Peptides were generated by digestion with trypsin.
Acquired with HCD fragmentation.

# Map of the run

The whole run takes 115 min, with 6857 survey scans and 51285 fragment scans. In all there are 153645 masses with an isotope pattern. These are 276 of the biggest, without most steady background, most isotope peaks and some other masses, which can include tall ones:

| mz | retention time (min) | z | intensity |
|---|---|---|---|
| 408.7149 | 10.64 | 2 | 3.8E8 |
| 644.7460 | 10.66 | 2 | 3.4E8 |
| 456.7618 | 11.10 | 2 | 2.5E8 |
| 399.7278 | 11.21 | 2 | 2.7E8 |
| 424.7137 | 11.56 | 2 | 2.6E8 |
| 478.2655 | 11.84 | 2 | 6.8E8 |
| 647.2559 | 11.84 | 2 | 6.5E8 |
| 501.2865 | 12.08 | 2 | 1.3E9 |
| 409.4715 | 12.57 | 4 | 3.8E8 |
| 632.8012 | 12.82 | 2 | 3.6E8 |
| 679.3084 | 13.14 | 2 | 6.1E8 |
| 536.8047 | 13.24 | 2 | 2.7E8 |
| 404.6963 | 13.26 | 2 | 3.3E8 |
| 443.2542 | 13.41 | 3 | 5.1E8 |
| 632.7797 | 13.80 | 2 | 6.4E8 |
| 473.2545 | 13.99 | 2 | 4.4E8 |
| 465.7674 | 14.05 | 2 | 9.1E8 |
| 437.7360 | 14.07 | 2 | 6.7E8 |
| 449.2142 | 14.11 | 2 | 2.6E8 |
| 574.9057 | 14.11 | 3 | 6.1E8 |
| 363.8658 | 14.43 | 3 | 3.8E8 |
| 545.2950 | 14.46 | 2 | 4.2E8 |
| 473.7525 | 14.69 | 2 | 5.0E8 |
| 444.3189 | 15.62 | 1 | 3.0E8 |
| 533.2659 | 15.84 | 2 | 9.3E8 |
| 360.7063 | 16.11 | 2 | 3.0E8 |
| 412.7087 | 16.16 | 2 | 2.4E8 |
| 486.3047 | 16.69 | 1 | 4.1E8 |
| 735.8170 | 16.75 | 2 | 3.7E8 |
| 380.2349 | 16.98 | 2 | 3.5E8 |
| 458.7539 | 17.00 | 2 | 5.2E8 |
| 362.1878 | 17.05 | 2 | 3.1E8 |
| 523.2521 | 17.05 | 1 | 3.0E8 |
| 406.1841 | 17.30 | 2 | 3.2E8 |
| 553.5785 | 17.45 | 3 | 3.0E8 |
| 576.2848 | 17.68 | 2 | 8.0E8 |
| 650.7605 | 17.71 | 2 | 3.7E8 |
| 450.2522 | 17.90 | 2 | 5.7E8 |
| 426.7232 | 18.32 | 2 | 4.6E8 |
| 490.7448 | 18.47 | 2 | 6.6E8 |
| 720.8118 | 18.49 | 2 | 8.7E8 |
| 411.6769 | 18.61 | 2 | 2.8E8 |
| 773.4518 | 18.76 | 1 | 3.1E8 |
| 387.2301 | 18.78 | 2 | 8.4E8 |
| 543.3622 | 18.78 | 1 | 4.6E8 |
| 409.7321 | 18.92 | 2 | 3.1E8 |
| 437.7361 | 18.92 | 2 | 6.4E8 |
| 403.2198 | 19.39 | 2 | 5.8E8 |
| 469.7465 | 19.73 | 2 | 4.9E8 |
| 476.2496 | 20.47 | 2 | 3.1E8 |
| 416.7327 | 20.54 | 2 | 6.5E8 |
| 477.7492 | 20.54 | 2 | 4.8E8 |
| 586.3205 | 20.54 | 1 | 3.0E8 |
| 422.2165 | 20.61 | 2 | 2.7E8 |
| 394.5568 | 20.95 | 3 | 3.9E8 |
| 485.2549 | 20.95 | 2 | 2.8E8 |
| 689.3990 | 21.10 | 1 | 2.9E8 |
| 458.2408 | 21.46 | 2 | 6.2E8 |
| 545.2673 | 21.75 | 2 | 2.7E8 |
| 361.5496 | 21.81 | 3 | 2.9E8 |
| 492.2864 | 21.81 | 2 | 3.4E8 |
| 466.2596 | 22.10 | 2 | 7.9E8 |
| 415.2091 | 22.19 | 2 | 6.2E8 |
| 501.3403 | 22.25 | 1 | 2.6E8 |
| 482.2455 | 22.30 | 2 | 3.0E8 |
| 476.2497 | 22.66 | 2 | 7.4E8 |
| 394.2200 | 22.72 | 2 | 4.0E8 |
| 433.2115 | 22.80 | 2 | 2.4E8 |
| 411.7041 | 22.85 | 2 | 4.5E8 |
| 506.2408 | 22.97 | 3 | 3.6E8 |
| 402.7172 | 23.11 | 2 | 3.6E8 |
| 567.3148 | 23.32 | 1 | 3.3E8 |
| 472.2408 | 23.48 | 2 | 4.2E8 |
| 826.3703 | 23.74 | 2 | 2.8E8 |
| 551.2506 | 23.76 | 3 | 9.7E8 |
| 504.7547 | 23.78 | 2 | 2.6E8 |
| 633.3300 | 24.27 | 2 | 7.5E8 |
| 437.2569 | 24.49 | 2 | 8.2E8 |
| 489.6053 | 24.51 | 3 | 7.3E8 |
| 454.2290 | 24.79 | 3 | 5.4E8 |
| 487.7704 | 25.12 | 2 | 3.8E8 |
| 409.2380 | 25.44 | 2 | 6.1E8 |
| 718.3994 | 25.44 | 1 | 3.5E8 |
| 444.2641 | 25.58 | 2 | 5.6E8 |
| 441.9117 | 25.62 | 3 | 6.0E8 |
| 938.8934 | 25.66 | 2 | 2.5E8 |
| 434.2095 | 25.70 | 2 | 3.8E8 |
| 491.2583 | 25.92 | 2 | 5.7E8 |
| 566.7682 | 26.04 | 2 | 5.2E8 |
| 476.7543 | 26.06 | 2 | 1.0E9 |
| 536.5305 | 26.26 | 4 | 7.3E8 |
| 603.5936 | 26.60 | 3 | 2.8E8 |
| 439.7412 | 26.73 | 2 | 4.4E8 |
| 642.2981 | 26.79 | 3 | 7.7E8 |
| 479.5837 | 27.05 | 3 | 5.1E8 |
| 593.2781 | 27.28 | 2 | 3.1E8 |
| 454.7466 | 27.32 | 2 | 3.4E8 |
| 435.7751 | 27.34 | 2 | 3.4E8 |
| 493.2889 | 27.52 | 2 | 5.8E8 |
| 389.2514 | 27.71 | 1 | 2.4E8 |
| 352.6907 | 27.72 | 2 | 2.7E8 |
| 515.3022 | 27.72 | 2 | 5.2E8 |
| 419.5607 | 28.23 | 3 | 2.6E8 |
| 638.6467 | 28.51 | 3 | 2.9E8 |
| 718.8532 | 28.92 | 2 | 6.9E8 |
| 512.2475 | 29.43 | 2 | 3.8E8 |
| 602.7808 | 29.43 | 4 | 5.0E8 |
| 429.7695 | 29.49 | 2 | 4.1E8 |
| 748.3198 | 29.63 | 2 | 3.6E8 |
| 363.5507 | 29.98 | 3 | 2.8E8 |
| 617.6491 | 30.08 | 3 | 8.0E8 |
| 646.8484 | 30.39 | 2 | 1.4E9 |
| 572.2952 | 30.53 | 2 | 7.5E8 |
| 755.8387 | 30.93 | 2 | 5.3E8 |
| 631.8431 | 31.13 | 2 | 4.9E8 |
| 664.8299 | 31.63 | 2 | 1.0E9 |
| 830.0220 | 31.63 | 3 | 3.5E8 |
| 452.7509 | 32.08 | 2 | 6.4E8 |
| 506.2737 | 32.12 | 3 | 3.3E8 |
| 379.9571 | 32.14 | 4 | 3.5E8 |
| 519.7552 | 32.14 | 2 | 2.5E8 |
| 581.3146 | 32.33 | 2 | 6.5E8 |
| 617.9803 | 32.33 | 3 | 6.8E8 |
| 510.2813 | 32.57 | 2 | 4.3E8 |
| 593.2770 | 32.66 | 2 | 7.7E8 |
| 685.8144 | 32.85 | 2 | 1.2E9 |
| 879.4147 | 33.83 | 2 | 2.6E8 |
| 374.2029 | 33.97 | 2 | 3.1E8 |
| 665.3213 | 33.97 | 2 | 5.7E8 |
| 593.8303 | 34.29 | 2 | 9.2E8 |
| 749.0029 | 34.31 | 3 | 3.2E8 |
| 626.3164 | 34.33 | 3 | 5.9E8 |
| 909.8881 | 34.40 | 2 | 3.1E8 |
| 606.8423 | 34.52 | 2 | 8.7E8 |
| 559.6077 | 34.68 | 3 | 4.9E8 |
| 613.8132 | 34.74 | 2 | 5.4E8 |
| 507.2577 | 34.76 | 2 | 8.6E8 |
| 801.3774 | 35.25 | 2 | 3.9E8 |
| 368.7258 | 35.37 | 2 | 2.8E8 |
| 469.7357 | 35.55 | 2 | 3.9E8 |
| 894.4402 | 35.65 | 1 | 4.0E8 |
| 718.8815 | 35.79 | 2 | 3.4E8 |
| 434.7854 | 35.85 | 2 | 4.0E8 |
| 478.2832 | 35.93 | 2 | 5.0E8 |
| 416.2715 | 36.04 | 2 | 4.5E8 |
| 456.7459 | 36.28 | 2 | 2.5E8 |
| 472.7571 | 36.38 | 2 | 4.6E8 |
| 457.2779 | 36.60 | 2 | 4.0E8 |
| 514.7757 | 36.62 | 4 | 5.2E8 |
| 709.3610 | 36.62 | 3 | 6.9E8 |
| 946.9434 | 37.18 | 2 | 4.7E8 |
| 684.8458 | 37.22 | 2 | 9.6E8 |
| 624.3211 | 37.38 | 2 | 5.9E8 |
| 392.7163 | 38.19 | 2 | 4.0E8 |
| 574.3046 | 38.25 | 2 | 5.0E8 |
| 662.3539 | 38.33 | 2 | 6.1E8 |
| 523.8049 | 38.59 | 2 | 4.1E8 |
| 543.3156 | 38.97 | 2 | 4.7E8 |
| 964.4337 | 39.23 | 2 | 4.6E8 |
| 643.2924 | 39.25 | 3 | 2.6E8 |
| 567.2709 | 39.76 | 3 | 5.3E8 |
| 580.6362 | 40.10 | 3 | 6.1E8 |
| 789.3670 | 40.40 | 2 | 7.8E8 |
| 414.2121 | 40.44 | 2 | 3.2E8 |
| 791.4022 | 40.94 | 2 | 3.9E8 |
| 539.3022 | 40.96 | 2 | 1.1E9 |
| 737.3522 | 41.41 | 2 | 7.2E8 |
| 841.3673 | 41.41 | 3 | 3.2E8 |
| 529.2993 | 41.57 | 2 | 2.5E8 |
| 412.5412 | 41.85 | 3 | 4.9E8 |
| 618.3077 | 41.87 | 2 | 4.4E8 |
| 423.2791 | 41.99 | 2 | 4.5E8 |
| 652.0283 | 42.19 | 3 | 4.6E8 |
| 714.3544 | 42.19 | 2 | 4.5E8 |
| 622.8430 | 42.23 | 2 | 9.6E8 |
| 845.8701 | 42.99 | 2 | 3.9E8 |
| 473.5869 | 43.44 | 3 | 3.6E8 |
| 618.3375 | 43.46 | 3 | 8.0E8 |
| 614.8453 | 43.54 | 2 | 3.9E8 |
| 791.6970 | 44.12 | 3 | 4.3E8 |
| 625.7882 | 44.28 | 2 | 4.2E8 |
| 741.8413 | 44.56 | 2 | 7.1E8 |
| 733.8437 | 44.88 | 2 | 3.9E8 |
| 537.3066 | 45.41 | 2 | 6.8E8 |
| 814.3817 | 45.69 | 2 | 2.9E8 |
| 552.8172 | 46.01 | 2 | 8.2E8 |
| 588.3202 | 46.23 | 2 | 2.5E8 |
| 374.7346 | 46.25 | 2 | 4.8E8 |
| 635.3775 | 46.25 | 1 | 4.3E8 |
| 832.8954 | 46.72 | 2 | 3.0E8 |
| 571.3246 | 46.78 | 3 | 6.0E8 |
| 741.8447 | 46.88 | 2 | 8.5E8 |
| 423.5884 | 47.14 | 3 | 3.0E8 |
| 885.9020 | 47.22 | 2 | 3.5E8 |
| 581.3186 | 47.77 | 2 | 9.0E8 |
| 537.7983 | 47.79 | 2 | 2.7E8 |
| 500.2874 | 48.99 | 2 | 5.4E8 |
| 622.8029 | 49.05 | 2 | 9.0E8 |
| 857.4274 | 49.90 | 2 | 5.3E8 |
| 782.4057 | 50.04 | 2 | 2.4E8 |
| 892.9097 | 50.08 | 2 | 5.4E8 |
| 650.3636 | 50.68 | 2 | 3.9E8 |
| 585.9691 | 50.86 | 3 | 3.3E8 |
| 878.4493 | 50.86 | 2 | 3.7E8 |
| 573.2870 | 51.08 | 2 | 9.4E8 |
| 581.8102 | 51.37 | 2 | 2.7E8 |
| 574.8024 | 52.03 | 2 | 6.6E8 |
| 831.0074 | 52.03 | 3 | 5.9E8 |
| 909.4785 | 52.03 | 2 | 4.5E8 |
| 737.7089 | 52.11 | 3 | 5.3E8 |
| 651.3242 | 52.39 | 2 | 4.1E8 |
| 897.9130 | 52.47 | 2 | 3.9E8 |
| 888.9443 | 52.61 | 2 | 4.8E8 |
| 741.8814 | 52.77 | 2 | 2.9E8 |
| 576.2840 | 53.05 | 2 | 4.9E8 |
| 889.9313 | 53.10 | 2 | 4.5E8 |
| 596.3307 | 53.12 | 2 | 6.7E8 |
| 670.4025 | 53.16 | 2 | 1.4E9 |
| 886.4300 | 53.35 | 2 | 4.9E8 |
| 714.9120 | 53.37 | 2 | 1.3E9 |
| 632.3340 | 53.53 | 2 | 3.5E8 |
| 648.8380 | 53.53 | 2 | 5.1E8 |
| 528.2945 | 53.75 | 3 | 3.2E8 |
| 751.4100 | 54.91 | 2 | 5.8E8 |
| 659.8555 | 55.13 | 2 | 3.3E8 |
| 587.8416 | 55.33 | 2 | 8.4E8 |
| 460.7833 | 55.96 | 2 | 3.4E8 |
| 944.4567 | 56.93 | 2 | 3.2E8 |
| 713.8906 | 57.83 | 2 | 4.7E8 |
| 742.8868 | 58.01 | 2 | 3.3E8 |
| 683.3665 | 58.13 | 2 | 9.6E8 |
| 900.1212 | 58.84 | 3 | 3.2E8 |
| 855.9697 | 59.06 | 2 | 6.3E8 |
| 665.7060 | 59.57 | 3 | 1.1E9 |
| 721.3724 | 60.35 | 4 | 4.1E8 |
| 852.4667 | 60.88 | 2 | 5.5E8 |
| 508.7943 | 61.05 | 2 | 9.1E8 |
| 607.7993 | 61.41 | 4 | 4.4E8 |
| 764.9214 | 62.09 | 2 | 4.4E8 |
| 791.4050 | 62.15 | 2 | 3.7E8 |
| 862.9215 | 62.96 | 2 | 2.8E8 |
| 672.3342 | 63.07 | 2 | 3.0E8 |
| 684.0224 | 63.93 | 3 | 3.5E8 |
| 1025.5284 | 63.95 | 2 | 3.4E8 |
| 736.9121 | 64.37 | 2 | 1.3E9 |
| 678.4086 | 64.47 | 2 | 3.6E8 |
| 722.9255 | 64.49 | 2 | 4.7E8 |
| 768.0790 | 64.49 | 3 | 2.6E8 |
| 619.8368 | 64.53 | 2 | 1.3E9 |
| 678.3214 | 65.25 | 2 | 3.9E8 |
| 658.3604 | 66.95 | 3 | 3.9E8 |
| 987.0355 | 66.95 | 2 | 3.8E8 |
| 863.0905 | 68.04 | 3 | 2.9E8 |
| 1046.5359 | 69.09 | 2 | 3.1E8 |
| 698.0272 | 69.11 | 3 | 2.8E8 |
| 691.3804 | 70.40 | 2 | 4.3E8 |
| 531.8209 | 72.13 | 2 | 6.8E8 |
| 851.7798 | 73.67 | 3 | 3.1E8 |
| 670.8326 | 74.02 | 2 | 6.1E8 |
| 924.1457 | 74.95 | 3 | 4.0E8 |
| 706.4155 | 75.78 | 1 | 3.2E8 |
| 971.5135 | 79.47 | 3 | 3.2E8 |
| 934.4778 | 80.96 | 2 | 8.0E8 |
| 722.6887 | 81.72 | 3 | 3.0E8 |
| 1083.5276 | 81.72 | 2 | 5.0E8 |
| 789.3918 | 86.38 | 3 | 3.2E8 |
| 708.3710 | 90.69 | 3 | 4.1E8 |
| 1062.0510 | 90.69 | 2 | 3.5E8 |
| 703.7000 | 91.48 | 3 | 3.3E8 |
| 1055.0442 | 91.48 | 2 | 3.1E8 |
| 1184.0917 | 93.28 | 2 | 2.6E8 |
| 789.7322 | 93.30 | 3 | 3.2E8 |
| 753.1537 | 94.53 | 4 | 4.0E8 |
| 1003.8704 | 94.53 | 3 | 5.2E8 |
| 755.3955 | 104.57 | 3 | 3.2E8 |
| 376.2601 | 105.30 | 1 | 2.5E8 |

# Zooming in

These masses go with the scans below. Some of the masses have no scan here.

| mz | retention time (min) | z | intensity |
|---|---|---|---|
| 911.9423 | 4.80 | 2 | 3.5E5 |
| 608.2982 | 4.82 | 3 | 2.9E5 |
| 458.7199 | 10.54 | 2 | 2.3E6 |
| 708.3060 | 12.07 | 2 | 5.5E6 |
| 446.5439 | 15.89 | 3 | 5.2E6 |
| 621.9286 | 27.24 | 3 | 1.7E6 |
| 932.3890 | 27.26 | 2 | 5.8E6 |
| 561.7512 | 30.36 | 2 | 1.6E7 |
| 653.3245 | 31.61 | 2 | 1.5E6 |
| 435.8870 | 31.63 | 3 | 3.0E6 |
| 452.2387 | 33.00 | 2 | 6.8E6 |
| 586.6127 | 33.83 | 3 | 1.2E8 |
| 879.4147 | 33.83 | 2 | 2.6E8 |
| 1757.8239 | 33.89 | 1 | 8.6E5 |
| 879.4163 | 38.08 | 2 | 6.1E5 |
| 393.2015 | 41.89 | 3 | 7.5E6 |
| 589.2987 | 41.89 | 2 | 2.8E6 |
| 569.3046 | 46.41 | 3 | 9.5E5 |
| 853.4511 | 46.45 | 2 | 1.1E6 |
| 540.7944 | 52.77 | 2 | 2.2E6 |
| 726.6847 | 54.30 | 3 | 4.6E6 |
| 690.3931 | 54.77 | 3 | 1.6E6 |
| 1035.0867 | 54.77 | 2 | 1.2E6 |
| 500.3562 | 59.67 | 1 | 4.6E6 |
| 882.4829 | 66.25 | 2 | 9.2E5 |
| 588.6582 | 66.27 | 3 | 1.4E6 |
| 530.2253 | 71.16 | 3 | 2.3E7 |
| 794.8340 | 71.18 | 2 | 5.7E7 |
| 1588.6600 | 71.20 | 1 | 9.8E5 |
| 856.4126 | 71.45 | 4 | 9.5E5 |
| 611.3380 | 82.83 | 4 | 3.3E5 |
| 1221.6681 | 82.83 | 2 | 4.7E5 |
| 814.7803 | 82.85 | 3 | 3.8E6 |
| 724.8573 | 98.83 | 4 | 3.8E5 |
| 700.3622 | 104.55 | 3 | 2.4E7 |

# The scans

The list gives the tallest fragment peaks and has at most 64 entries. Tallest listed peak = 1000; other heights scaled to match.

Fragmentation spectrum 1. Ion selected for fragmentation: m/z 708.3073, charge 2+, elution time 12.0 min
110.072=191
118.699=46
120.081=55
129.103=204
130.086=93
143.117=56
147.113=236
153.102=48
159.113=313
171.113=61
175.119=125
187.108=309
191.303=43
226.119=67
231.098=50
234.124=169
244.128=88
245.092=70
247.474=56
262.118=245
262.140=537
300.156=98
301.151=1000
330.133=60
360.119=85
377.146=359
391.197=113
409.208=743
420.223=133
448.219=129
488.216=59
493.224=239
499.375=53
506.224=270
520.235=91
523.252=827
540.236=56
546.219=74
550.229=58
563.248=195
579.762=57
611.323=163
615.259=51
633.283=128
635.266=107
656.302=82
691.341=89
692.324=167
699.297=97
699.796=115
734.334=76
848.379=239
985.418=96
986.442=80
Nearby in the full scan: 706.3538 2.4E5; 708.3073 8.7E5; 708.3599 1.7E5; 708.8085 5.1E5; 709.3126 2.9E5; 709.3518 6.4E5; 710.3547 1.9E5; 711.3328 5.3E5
Possible sequences:
1. EEATHNVDESER (confidence 98%)
Labelled peaks:
493.224: y_8 2+
848.379: y_7
110.072: immonium H
175.119: y_1
699.796: precursor-NH3 2+
391.197: y_3
635.266: y_5
699.297: precursor-H2O 2+
520.235: y_4
734.334: y_6
330.133: b_3
550.229: b_5-H2O
231.098: a_2

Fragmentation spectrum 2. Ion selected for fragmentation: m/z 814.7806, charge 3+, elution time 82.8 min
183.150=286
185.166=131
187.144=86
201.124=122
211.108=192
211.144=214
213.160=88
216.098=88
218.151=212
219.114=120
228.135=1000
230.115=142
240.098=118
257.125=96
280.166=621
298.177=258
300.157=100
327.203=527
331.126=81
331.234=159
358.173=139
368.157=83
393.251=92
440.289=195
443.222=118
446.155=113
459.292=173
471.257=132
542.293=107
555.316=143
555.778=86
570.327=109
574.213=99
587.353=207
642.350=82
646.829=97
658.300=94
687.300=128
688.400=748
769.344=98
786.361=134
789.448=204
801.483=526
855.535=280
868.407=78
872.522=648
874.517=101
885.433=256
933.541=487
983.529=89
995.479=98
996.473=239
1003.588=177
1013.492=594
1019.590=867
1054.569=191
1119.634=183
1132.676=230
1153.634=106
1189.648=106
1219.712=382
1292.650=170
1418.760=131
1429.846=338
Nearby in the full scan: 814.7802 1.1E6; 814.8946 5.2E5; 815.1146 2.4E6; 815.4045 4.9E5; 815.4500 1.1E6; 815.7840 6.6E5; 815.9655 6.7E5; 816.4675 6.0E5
Possible sequences:
1. VQVLDSNEQPLSIFAITQQLAK (confidence 99%)
Labelled peaks:
228.135: b_2
1019.590: y_9
688.400: y_6
872.522: y_8
280.166: internal PLS-H2O
1013.492: b_9
327.203: b_3
801.483: y_7
1219.712: y_11
1429.846: y_13
183.150: internal PL-CO
298.177: internal PLS
885.433: b_8
996.473: b_9-NH3
1132.676: y_10
211.144: internal PL
218.151: y_2
587.353: y_5
440.289: b_4
211.108: b_2-NH3
459.292: y_4
1292.650: b_12-H2O
331.234: y_3
555.316: b_5
230.115: internal TQ
358.173: internal TQQ
471.257: internal ITQQ
185.166: internal VL-CO
201.124: y_2-NH3
219.114: internal FA
446.155: internal DSNE
570.327: y_5-NH3
995.479: b_9-H2O
257.125: internal QQ
213.160: internal VL
642.350: b_6
331.126: internal SNE
868.407: b_8-NH3

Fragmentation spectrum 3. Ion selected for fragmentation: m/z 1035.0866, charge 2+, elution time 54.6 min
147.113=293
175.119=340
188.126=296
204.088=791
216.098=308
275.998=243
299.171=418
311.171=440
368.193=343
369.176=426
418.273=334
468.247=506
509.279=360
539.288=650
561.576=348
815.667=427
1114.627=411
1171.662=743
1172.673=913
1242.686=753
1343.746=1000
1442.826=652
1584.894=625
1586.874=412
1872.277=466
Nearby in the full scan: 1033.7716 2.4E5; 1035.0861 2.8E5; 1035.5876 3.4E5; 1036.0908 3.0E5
Possible sequences:
1. QSIGVAAVTAGPGLTNTITAVK (confidence 90%)
Labelled peaks:
1343.746: y_14
1172.673: y_12 13C
1242.686: y_13
1171.662: y_12
1442.826: y_15
539.288: b_6-NH3
1584.894: y_17
468.247: b_5-NH3
311.171: b_3-H2O
369.176: b_4-NH3
299.171: internal GVAA
1114.627: y_11
368.193: b_4-H2O
418.273: y_4
216.098: b_2
147.113: y_1

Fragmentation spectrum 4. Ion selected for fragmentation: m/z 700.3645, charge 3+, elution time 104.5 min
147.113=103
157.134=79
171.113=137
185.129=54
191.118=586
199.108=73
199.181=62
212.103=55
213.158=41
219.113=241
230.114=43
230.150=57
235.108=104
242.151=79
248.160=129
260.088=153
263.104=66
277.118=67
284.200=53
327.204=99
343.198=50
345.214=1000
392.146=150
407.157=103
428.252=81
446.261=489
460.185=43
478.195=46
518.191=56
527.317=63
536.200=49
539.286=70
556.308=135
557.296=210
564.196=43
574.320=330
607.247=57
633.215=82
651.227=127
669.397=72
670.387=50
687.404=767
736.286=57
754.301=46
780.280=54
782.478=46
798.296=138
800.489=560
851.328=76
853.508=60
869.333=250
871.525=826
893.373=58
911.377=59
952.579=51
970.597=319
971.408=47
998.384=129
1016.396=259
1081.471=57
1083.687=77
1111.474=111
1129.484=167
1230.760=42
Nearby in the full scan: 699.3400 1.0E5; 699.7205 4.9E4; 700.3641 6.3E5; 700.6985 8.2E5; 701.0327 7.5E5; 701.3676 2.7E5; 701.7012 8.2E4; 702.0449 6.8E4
Possible sequences:
1. AFSGDFEDFLVALLQTPTK (confidence 99%)
Labelled peaks:
345.214: y_3
871.525: y_8
687.404: y_6
191.118: a_2
800.489: y_7
446.261: y_4
574.320: y_5
970.597: y_9
1016.396: b_9
869.333: b_8
219.113: b_2
557.296: y_5-NH3
1129.484: b_10
260.088: internal SGD
392.146: internal DFE
171.113: internal VA
556.308: y_5-H2O
248.160: y_2
998.384: b_9-H2O
1111.474: b_10-H2O
235.108: internal FS
407.157: internal FSGD
147.113: y_1
327.204: y_3-H2O
428.252: y_4-H2O
157.134: internal AL-CO
242.151: internal LQ
1083.687: y_10
851.328: b_8-H2O
199.108: internal TP
669.397: y_6-H2O
277.118: internal FE
263.104: internal DF
853.508: y_8-H2O
230.150: y_2-H2O
607.247: b_6-H2O
212.103: internal QT-H2O
185.129: internal AL
284.200: internal LVA
952.579: y_9-H2O
343.198: internal LQT
782.478: y_7-H2O
478.195: b_5
754.301: b_7
230.114: internal QT
460.185: b_5-H2O
213.158: internal LV

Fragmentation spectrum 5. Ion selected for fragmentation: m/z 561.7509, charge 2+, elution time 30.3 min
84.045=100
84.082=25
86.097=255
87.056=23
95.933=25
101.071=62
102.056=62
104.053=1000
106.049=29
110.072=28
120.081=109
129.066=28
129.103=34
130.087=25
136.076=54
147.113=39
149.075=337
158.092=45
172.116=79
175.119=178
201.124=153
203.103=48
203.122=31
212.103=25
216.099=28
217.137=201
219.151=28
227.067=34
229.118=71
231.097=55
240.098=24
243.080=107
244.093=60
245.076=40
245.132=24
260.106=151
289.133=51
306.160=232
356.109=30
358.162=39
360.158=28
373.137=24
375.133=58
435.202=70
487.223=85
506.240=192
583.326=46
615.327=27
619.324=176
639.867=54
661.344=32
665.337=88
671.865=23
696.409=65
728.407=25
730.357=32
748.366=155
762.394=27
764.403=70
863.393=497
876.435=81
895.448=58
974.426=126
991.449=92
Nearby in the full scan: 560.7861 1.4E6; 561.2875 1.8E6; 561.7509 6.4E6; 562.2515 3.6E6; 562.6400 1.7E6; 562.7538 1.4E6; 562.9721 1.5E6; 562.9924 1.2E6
Possible sequences:
1. MQDELAEMR (confidence 99%)
Labelled peaks:
104.053: immonium M
863.393: y_7
86.097: immonium L/I
306.160: y_2
506.240: y_4
175.119: y_1
619.324: y_5
748.366: y_6
260.106: b_2
974.426: y_8-NH3
243.080: b_2-NH3
84.045: immonium E-H2O
991.449: y_8
487.223: y_8-H2O 2+
435.202: y_3
102.056: immonium E
101.071: immonium Q
244.093: internal QD
375.133: b_3
289.133: y_2-NH3
158.092: y_1-NH3
245.076: internal DE
358.162: internal DEL
227.067: internal DE-H2O
730.357: y_6-H2O
216.099: internal QD-CO
373.137: internal QDE

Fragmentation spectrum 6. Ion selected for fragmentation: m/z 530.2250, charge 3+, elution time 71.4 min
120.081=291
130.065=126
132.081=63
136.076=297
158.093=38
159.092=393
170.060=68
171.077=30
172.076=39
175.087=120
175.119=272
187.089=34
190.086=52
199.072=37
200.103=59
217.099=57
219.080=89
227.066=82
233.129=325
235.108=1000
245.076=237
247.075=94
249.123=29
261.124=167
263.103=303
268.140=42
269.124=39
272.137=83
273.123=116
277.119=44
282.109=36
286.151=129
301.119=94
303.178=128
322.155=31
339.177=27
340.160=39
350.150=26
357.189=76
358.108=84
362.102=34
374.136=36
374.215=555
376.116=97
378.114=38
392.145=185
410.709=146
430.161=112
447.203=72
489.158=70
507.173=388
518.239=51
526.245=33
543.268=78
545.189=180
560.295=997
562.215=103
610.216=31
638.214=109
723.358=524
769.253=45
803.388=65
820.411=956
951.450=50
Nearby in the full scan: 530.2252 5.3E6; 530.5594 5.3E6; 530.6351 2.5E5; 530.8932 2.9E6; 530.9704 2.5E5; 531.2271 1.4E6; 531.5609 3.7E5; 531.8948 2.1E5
Possible sequences:
1. DFEDMMPYWAQR (confidence 99%)
Labelled peaks:
235.108: a_2
560.295: y_4
820.411: y_6
374.215: y_3
723.358: y_5
159.092: immonium W
507.173: b_4
233.129: internal PY-CO
263.103: b_2
136.076: immonium Y
120.081: immonium F
175.119: y_1
245.076: internal ED
392.145: b_3
261.124: internal PY
410.709: y_6 2+
286.151: y_2-NH3
303.178: y_2
638.214: b_5
376.116: internal EDM
247.075: internal DM
219.080: internal DM-CO
358.108: internal EDM-H2O
272.137: y_4-NH3 2+
227.066: internal ED-H2O
543.268: y_4-NH3
357.189: y_3-NH3
447.203: internal PYW
489.158: b_4-H2O
803.388: y_6-NH3
200.103: internal AQ
518.239: internal PYWA
951.450: y_7
769.253: b_6
277.119: internal FE
378.114: internal DMM
158.093: y_1-NH3
374.136: b_3-H2O
322.155: internal YW-CO
610.216: a_5
249.123: internal FE-CO
350.150: internal YW

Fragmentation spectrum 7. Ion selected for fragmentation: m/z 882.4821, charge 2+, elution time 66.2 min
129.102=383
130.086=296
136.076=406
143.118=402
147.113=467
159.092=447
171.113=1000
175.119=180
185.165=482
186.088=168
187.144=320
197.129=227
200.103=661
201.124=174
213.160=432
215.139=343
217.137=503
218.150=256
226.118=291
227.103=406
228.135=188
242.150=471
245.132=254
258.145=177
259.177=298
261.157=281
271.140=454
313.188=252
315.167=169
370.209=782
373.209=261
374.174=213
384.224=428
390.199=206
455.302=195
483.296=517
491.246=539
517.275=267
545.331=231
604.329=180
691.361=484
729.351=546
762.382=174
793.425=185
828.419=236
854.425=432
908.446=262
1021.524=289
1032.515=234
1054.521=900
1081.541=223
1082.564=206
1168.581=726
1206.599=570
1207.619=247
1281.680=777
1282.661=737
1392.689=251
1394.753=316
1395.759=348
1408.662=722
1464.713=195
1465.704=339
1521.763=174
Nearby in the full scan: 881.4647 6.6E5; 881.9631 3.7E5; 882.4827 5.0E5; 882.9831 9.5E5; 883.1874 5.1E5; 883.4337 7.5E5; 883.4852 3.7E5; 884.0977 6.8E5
Possible sequences:
1. VAAQIISNIYSLTENK (confidence 99%)
Labelled peaks:
171.113: b_2
370.209: b_4
1281.680: y_11
1168.581: y_10
491.246: y_4
483.296: b_5
691.361: y_6
242.150: b_3
147.113: y_1
271.140: internal AAQ
854.425: y_7
384.224: internal AAQI
136.076: immonium Y
143.118: a_2
129.102: y_1-H2O
1395.759: y_12 13C
1394.753: y_12
130.086: y_1-NH3
261.157: y_2
313.188: internal AQI
390.199: y_3
604.329: y_5
315.167: internal ISN

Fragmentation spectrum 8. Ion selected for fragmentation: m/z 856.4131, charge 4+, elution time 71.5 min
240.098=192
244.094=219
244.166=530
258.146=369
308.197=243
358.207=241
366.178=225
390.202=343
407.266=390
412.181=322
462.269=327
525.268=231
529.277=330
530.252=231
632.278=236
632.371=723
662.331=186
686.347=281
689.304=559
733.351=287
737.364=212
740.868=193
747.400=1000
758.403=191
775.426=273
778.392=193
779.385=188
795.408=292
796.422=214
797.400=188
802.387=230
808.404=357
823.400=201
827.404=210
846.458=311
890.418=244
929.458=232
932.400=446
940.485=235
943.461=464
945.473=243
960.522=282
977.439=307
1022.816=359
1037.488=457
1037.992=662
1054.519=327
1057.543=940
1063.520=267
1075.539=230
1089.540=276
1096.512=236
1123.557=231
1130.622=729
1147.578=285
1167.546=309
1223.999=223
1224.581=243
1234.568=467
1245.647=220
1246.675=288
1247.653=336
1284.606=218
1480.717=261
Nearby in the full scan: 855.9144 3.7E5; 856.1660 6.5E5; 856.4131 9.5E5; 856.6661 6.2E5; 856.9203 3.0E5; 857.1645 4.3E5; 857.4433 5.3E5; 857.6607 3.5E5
Possible sequences:
1. SGIFPTGYPNAELPPLVSTNSFAQDQGNC[Carbamidomethyl]NPK at M+2 (confidence 90%)
Labelled peaks:
1037.992: y_19 2+ 13C
689.304: y_6
244.166: y_2
1234.568: b_12
1037.488: y_19 2+
932.400: y_8
258.146: b_3
795.408: a_8
358.207: y_3
632.278: y_5
823.400: b_8

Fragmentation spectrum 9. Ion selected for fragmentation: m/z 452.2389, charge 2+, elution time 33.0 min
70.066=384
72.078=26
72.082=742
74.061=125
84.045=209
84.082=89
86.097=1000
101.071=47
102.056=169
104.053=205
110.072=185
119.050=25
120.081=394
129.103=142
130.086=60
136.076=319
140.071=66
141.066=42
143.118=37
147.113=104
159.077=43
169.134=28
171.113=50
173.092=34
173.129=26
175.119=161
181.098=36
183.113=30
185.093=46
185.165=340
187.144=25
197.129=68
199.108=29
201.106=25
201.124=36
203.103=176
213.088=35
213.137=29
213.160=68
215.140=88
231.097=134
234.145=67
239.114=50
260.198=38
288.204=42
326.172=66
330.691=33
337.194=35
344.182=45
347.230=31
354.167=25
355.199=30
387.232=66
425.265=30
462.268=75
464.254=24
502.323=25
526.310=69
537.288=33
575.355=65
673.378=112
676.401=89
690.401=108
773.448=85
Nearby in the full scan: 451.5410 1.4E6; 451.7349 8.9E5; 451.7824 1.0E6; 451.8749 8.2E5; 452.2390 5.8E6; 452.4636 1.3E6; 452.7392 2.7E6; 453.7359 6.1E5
Possible sequences:
1. TEFTHLR (confidence 65%)
Labelled peaks:
86.097: immonium L/I
120.081: immonium F
84.045: immonium E-H2O
110.072: immonium H
203.103: a_2
102.056: immonium E
175.119: y_1
231.097: b_2
74.061: a_1
673.378: y_5
526.310: y_4
288.204: y_2
337.194: y_5 2+
213.088: b_2-H2O
425.265: y_3

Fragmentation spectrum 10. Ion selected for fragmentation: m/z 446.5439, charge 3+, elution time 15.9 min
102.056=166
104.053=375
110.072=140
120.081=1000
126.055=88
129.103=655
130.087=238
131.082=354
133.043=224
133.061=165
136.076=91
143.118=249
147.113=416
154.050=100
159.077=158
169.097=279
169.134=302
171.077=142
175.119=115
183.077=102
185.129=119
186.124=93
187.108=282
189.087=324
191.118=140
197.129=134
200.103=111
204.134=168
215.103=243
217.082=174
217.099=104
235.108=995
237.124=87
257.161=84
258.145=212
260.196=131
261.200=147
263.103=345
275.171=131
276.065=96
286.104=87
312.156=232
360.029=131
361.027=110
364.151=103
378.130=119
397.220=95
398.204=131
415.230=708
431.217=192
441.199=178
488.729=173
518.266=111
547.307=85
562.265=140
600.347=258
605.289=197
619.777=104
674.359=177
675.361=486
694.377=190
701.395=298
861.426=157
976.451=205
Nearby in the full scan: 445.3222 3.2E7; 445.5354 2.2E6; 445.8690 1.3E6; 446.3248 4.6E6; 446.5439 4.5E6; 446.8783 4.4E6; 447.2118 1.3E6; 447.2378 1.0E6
Possible sequences:
1. VDFDC[Carbamidomethyl]TGKPNGK (confidence 99%)
Labelled peaks:
120.081: immonium F
415.230: y_4
129.103: y_1-H2O
147.113: y_1
701.395: y_7
187.108: a_2
600.347: y_6
215.103: b_2
130.087: y_1-NH3
133.043: immonium C(cam)
976.451: y_9
431.217: y_8 2+
488.729: y_9 2+
204.134: y_2
861.426: y_8
562.265: y_10 2+
398.204: y_4-NH3
378.130: internal DFD
619.777: y_11 2+
397.220: y_4-H2O
186.124: y_2-H2O

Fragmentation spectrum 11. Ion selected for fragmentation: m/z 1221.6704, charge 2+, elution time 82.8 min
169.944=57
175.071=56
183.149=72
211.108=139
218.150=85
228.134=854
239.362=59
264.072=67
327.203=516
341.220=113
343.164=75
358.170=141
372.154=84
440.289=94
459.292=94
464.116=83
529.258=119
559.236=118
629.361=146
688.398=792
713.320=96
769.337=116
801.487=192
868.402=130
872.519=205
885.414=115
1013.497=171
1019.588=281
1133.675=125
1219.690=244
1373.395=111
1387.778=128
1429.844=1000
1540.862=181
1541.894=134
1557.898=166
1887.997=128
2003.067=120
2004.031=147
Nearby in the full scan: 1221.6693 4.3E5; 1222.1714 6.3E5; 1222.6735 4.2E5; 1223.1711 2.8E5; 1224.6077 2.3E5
The same neutral mass as scan 2, at another charge and at about the same time. Recurring here: that scan's y_2, y_4, y_6, y_7, y_8, y_9, y_11 and y_13.
Possible sequences:
1. VQVLDSNEQPLSIFAITQQLAK (confidence 99%)
Labelled peaks:
1429.844: y_13
228.134: b_2
688.398: y_6
327.203: b_3
1019.588: y_9
1219.690: y_11
872.519: y_8
801.487: y_7
1540.862: y_14-NH3
1013.497: b_9
1557.898: y_14
358.170: internal TQQ
211.108: b_2-NH3
868.402: b_8-NH3
1887.997: y_17
2003.067: y_18
341.220: internal QVL
440.289: b_4
459.292: y_4
218.150: y_2
372.154: internal NEQ

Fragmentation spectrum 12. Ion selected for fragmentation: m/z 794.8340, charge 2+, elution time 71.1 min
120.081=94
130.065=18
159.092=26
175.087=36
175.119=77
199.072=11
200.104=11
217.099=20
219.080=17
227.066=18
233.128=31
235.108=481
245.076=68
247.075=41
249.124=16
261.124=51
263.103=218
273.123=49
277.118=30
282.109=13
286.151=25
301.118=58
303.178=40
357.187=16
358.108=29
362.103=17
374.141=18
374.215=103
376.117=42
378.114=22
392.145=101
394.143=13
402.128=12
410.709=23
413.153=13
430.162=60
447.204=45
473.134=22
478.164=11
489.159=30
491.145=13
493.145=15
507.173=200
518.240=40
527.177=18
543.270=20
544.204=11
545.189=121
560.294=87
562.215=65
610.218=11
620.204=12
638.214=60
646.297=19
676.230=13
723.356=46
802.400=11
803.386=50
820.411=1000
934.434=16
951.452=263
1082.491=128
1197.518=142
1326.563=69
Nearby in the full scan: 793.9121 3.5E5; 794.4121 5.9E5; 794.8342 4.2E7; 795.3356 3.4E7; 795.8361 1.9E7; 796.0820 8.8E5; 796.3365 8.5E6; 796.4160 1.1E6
The same neutral mass as scan 6, in a different charge state and at about the same time. Recurring here: scan 6's y_1, y_2, y_3, y_4, y_5, y_6, y_6 2+ and y_7.
Possible sequences:
1. DFEDMMPYWAQR (confidence 99%)
Labelled peaks:
820.411: y_6
235.108: a_2
951.452: y_7
263.103: b_2
507.173: b_4
1197.518: y_9
1082.491: y_8
374.215: y_3
392.145: b_3
120.081: immonium F
560.294: y_4
175.119: y_1
1326.563: y_10
245.076: internal ED
638.214: b_5
261.124: internal PY
803.386: y_6-NH3
723.356: y_5
447.204: internal PYW
376.117: internal EDM
247.075: internal DM
303.178: y_2
518.240: internal PYWA
233.128: internal PY-CO
277.118: internal FE
489.159: b_4-H2O
358.108: internal EDM-H2O
159.092: immonium W
286.151: y_2-NH3
410.709: y_6 2+
378.114: internal DMM
543.270: y_4-NH3
646.297: internal PYWAQ
227.066: internal ED-H2O
219.080: internal DM-CO
249.124: internal FE-CO
357.187: y_3-NH3
620.204: b_5-H2O
610.218: a_5
200.104: internal AQ

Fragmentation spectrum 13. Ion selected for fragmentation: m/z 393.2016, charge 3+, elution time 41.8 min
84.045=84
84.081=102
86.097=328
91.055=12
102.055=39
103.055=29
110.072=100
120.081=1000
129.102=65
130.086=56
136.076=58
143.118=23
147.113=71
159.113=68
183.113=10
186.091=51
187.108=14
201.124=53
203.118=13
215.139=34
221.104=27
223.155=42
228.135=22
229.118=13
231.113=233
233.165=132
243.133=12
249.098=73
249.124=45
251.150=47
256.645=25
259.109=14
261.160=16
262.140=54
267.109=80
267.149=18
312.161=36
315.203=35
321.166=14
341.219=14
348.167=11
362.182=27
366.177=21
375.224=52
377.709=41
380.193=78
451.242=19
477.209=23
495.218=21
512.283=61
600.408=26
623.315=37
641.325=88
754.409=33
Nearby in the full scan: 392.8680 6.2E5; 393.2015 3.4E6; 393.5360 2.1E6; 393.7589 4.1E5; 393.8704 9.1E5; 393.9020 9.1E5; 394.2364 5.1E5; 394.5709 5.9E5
Possible sequences:
1. EFFIEHIDK (confidence 99%)
Labelled peaks:
120.081: immonium F
86.097: immonium L/I
233.165: internal FI-CO
84.081: immonium K-NH3
110.072: immonium H
641.325: y_5
84.045: immonium E-H2O
267.109: internal EH
380.193: internal IEH
249.098: internal EH-H2O
147.113: y_1
129.102: y_1-H2O
512.283: y_4
130.086: y_1-NH3
262.140: y_2
201.124: internal ID-CO
375.224: y_3
251.150: internal HI
249.124: a_2
223.155: internal HI-CO
377.709: y_6 2+
102.055: a_1
623.315: y_5-H2O
312.161: y_5-H2O 2+
215.139: internal IE-CO
754.409: y_6
362.182: internal IEH-H2O
256.645: y_4 2+
495.218: internal EHID
366.177: internal HID
451.242: y_7 2+
261.160: internal FI
259.109: b_2-H2O
321.166: y_5 2+
229.118: internal ID
243.133: internal IE

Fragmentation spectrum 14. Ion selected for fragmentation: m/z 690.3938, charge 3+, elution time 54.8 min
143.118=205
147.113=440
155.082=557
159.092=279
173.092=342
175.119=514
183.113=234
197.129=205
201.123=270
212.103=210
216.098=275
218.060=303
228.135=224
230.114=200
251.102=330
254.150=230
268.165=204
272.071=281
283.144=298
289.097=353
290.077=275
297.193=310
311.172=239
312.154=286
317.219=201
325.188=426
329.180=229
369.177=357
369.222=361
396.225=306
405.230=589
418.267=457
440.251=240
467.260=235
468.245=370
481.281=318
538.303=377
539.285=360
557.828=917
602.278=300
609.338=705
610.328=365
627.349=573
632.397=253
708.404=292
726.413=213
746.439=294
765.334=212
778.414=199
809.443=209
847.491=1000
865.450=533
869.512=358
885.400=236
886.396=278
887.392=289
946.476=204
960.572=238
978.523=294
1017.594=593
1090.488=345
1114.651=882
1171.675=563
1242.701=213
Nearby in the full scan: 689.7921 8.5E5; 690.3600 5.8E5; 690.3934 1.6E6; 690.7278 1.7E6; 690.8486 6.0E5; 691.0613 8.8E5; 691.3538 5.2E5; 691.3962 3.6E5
Same neutral mass as scan 3, in a different charge state and at about the same time. Shared peaks include that scan's b_2, y_1, y_4, y_11, y_12 and y_13.
Possible sequences:
1. QSIGVAAVTAGPGLTNTITAVK (confidence 99%)
Labelled peaks:
847.491: y_8
557.828: y_11 2+
1114.651: y_11
609.338: b_7-H2O
1017.594: y_10
627.349: b_7
1171.675: y_12
155.082: internal GP
418.267: y_4
147.113: y_1
325.188: internal GPGL
538.303: b_6-H2O
468.245: b_5-NH3
610.328: b_7-NH3
539.285: b_6-NH3
369.177: b_4-NH3
173.092: internal TA
746.439: y_7
708.404: b_8-H2O
312.154: b_3-NH3
216.098: b_2
201.123: y_4-NH3 2+
632.397: y_6
311.172: b_3-H2O
960.572: y_9
467.260: b_5-H2O
329.180: b_3
228.135: internal GVA
726.413: b_8
1242.701: y_13
212.103: internal GPG
809.443: b_9-H2O
268.165: internal PGL
317.219: y_3
230.114: internal TAG

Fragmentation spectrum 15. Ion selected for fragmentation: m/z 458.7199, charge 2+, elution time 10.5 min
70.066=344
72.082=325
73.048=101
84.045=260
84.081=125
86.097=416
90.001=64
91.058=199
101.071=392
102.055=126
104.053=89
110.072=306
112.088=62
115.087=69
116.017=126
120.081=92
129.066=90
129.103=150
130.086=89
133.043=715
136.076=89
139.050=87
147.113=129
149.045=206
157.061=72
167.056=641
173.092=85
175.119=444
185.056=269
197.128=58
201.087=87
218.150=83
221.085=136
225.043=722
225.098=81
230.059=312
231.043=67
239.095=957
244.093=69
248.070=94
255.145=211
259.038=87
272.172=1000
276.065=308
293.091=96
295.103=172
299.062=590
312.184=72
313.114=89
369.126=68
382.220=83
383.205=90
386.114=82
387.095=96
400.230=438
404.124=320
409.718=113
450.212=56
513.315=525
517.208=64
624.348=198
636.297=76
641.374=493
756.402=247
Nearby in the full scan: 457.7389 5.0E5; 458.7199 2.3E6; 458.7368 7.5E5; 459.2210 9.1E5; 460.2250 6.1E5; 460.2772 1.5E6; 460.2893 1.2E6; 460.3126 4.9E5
Possible sequences:
1. C[Carbamidomethyl]DQLQPR (confidence 99%)
Labelled peaks:
272.172: y_2
133.043: a_1
513.315: y_4
641.374: y_5
175.119: y_1
400.230: y_3
86.097: immonium L/I
101.071: immonium Q
70.066: immonium P
404.124: b_3
276.065: b_2
84.045: immonium Q-NH3
756.402: y_6
255.145: y_2-NH3
624.348: y_5-NH3
387.095: b_3-NH3
248.070: a_2
383.205: y_3-NH3
382.220: y_3-H2O
386.114: b_3-H2O
244.093: internal DQ
517.208: b_4
112.088: immonium R-NH3

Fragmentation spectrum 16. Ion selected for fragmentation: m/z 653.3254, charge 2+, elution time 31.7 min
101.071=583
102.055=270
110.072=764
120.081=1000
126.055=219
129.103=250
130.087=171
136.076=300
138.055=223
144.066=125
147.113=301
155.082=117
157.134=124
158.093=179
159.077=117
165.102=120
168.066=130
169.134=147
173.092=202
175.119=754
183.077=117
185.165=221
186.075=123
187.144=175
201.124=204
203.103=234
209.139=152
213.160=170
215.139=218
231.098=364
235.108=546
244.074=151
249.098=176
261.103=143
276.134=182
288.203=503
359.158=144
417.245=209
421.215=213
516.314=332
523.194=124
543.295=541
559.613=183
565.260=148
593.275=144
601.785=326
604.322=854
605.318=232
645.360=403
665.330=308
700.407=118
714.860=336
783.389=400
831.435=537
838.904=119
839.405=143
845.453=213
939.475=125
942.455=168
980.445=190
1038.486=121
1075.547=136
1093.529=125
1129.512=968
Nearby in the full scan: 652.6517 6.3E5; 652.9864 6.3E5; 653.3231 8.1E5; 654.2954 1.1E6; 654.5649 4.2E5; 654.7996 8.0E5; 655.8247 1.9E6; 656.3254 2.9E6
Possible sequences:
1. TETEQIPFNAR (confidence 90%)
Labelled peaks:
120.081: immonium F
604.322: y_5
175.119: y_1
101.071: immonium Q
231.098: b_2
102.055: immonium E
203.103: a_2
845.453: y_7
158.093: y_1-NH3
359.158: internal TEQ
1075.547: y_9

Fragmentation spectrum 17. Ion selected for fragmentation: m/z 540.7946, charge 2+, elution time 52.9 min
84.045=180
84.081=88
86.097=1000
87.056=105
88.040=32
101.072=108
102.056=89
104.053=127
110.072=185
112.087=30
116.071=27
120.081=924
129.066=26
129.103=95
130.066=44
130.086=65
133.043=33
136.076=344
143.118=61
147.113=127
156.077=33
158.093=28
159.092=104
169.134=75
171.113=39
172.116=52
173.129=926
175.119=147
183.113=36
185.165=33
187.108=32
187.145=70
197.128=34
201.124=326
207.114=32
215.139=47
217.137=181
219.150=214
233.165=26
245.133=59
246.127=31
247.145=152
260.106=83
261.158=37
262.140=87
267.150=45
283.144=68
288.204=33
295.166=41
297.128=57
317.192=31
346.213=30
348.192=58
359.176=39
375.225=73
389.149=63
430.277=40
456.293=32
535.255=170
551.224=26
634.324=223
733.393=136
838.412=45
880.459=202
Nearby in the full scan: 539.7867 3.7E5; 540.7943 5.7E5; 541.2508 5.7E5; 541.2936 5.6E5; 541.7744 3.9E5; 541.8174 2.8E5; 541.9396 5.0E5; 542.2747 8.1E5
Possible sequences:
1. SLFVVC[Carbamidomethyl]LDK (confidence 99%)
Labelled peaks:
86.097: immonium L/I
173.129: a_2
120.081: immonium F
201.124: b_2
634.324: y_5
219.150: internal FV-CO
880.459: y_7
535.255: y_4
247.145: internal FV
733.393: y_6
147.113: y_1
129.103: y_1-H2O
84.081: immonium K-NH3
262.140: y_2
260.106: internal VC[Carbamidomethyl]
375.225: y_3
130.086: y_1-NH3
389.149: internal C[Carbamidomethyl]LD
348.192: b_3
359.176: internal VVC[Carbamidomethyl]
261.158: internal LF
183.113: b_2-H2O
133.043: immonium C(cam)
88.040: immonium D
346.213: internal FVV
233.165: internal LF-CO

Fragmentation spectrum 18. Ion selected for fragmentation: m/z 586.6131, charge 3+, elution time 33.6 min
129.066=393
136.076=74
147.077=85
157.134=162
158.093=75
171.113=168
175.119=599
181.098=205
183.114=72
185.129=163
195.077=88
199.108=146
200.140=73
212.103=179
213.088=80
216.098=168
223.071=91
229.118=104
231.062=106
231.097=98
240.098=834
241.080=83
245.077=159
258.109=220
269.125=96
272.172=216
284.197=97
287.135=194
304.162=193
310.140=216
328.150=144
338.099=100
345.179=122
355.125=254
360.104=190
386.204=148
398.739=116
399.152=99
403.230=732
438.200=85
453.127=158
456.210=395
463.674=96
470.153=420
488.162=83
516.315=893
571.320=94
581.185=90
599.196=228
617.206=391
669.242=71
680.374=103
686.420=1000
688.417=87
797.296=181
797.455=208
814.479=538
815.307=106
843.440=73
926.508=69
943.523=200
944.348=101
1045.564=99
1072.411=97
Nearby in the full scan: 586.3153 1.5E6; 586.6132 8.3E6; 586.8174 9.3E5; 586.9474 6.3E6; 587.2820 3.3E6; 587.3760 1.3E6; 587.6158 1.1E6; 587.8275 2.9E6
Possible sequences:
1. EQDDEPTEQVAIVER (confidence 99%)
Labelled peaks:
686.420: y_6
516.315: y_4
240.098: b_2-H2O
403.230: y_3
175.119: y_1
814.479: y_7
470.153: b_4-H2O
456.210: internal PTEQ
617.206: b_5
355.125: b_3-H2O
599.196: b_5-H2O
258.109: b_2
310.140: internal EPT-H2O
797.455: y_7-NH3
181.098: internal PT-H2O
943.523: y_8
287.135: y_2-NH3
304.162: y_2
360.104: internal DDE
797.296: b_7-H2O
171.113: internal VA
185.129: internal AI
157.134: internal AI-CO
245.077: internal DE
386.204: y_3-NH3
199.108: internal PT
328.150: internal EPT
398.739: y_7-H2O 2+
231.062: internal DD
815.307: b_7
229.118: internal VE
944.348: b_8
231.097: internal TE
284.197: internal VAI
1072.411: b_9
571.320: y_10 2+
488.162: b_4
241.080: b_2-NH3
213.088: internal TE-H2O
158.093: y_1-NH3

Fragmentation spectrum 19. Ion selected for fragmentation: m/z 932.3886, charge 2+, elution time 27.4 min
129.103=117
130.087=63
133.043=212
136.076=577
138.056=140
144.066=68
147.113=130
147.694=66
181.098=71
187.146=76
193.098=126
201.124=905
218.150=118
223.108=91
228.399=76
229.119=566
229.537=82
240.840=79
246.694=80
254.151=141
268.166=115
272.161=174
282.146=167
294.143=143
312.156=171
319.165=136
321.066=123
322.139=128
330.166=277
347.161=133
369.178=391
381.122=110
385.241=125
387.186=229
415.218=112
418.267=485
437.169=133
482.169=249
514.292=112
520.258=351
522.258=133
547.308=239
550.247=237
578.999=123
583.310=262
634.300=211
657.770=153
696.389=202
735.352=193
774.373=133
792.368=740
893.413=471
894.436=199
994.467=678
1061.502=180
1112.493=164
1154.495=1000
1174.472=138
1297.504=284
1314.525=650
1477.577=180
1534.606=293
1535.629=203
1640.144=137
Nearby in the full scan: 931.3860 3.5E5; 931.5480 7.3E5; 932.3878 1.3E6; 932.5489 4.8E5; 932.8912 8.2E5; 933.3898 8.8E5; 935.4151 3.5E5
Possible sequences:
1. DITGYC[Carbamidomethyl]C[Carbamidomethyl]TTGTNC[Carbamidomethyl]NVK (confidence 99%)
Labelled peaks:
1154.495: y_10
201.124: a_2
792.368: y_7
994.467: y_9
1314.525: y_11
136.076: immonium Y
229.119: b_2
893.413: y_8
369.178: b_4-H2O
520.258: y_4
1534.606: y_13
1297.504: y_11-NH3
330.166: b_3
482.169: internal TGYC[Carbamidomethyl]
550.247: b_5
387.186: b_4
133.043: immonium C(cam)
634.300: y_5
735.352: y_6
1477.577: y_12
272.161: internal ITG
312.156: b_3-H2O
657.770: y_11 2+
254.151: internal ITG-H2O
522.258: a_5
147.113: y_1
322.139: internal TGY
129.103: y_1-H2O
381.122: internal GYC[Carbamidomethyl]
130.087: y_1-NH3

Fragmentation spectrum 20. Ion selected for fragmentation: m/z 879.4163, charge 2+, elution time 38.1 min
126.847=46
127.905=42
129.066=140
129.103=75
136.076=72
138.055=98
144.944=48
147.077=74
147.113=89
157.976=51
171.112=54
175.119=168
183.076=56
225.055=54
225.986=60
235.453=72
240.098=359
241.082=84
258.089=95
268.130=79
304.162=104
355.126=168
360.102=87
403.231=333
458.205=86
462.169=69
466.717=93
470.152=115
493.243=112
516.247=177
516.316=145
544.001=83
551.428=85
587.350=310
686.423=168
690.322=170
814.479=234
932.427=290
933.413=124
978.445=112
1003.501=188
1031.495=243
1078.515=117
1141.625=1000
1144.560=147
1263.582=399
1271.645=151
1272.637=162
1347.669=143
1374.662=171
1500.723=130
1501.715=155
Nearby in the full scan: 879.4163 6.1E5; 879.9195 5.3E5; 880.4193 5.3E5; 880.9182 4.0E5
Same neutral mass as scan 18, at another charge, but 4 min later. Recurring here: scan 18's y_1, y_2, y_3, y_4, y_6 and y_7.
Possible sequences:
1. EQDDEPTEQVAIVER (confidence 99%)
Labelled peaks:
1141.625: y_10
240.098: b_2-H2O
403.231: y_3
587.350: y_5
814.479: y_7
175.119: y_1
355.126: b_3-H2O
686.423: y_6
1501.715: y_13 13C
516.316: y_4
1500.723: y_13
470.152: b_4-H2O
304.162: y_2
360.102: internal DDE
241.082: b_2-NH3
171.112: internal VA

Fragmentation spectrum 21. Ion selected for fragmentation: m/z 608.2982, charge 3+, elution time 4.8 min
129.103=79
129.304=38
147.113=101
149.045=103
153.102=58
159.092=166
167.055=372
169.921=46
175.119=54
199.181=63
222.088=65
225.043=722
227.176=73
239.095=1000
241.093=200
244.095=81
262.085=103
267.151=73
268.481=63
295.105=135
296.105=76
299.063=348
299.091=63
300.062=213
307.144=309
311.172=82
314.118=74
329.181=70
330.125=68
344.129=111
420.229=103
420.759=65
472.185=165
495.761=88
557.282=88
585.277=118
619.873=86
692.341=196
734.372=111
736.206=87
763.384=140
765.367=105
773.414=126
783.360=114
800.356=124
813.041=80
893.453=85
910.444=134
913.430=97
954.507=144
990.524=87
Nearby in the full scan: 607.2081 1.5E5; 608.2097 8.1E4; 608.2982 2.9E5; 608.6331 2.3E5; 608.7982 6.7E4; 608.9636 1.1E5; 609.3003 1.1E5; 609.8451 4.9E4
Possible sequences:
1. ISQPMDQIFANSAIC[Carbamidomethyl]K (confidence 99%)
Labelled peaks:
307.144: y_2
692.341: y_6
763.384: y_7
910.444: y_8
800.356: b_7
420.229: y_3
147.113: y_1
557.282: b_5
311.172: b_3-H2O
129.103: y_1-H2O
329.181: b_3

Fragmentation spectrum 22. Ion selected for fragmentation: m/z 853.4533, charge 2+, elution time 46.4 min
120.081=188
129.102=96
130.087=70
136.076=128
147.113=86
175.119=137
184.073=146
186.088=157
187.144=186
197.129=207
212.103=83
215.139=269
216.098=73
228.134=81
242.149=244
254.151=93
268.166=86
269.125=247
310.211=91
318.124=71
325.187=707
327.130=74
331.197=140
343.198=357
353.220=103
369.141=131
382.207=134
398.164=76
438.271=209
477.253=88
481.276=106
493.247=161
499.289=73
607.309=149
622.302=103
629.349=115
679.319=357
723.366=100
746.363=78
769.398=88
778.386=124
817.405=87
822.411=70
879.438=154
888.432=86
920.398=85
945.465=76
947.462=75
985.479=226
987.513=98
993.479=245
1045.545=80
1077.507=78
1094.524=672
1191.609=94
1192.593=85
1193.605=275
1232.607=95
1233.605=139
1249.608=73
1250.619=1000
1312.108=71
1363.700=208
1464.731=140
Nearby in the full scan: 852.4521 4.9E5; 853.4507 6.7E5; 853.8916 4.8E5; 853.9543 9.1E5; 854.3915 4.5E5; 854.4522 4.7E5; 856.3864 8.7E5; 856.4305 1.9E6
Possible sequences:
1. GALTIGVTNTVGSSIC[Carbamidomethyl]R (confidence 99%)
Labelled peaks:
1250.619: y_12
325.187: b_4-H2O
1094.524: y_10
343.198: b_4
679.319: y_6
1193.605: y_11
215.139: internal LT
993.479: y_9
242.149: b_3
438.271: b_5-H2O
1363.700: y_13
197.129: internal LT-H2O
187.144: internal LT-CO
879.438: y_8
1464.731: y_14
1233.605: y_12-NH3
175.119: y_1
778.386: y_7
622.302: y_5
1232.607: y_12-H2O
1077.507: y_10-NH3
216.098: internal TN
318.124: y_2-NH3

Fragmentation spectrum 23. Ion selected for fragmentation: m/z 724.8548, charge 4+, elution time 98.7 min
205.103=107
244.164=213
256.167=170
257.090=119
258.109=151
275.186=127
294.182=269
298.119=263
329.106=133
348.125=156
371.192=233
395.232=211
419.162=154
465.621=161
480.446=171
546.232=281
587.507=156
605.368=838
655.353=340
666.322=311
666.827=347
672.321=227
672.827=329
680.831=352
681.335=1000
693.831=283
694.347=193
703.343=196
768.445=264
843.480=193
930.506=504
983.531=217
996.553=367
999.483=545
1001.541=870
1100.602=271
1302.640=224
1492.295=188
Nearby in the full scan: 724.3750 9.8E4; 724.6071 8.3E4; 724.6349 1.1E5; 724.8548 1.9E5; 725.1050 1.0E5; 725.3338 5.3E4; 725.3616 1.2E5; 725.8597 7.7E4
Possible sequences:
1. EWFTMDALWSALAADSVASTHPLTFK at M+1 (confidence 90%)
Labelled peaks:
1001.541: y_9
605.368: y_5
930.506: y_8
546.232: b_4-H2O
1100.602: y_10
294.182: y_2
298.119: b_2-H2O
371.192: internal LAAD
983.531: y_9-H2O
395.232: y_3
843.480: y_7
256.167: internal ALA
348.125: internal TMD
419.162: internal TMDA
258.109: internal AAD

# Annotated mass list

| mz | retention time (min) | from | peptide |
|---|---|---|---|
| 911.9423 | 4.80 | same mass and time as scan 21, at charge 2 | ISQPMDQIFANSAIC[Carbamidomethyl]K |
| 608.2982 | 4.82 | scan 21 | ISQPMDQIFANSAIC[Carbamidomethyl]K |
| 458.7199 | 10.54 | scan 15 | C[Carbamidomethyl]DQLQPR |
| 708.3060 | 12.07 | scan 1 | EEATHNVDESER |
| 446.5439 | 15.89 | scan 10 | VDFDC[Carbamidomethyl]TGKPNGK |
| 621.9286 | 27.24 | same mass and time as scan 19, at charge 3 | DITGYC[Carbamidomethyl]C[Carbamidomethyl]TTGTNC[Carbamidomethyl]NVK |
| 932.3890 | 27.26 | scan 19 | DITGYC[Carbamidomethyl]C[Carbamidomethyl]TTGTNC[Carbamidomethyl]NVK |
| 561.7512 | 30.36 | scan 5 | MQDELAEMR |
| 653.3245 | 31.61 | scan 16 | TETEQIPFNAR |
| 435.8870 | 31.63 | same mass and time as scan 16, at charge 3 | TETEQIPFNAR |
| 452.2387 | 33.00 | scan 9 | TEFTHLR (uncertain) |
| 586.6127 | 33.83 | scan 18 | EQDDEPTEQVAIVER |
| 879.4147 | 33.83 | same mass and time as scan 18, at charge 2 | EQDDEPTEQVAIVER |
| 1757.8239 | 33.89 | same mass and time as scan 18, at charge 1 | EQDDEPTEQVAIVER |
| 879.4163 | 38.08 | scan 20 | EQDDEPTEQVAIVER |
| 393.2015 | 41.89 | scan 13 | EFFIEHIDK |
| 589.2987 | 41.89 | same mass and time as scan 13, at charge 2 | EFFIEHIDK |
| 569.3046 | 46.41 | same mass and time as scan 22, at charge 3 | GALTIGVTNTVGSSIC[Carbamidomethyl]R |
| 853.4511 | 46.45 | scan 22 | GALTIGVTNTVGSSIC[Carbamidomethyl]R |
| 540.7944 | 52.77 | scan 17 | SLFVVC[Carbamidomethyl]LDK |
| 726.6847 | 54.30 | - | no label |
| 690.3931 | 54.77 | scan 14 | QSIGVAAVTAGPGLTNTITAVK |
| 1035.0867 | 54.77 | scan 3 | QSIGVAAVTAGPGLTNTITAVK |
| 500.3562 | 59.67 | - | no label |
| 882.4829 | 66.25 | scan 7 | VAAQIISNIYSLTENK |
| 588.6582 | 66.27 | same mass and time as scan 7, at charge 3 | VAAQIISNIYSLTENK |
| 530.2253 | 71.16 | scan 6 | DFEDMMPYWAQR |
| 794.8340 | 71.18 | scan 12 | DFEDMMPYWAQR |
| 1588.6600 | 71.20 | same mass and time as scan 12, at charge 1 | DFEDMMPYWAQR |
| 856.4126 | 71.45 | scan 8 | SGIFPTGYPNAELPPLVSTNSFAQDQGNC[Carbamidomethyl]NPK at M+2 |
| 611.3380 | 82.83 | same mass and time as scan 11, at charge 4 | VQVLDSNEQPLSIFAITQQLAK |
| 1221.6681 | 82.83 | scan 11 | VQVLDSNEQPLSIFAITQQLAK |
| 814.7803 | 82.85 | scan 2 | VQVLDSNEQPLSIFAITQQLAK |
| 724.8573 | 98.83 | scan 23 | EWFTMDALWSALAADSVASTHPLTFK at M+1 |
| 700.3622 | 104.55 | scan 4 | AFSGDFEDFLVALLQTPTK |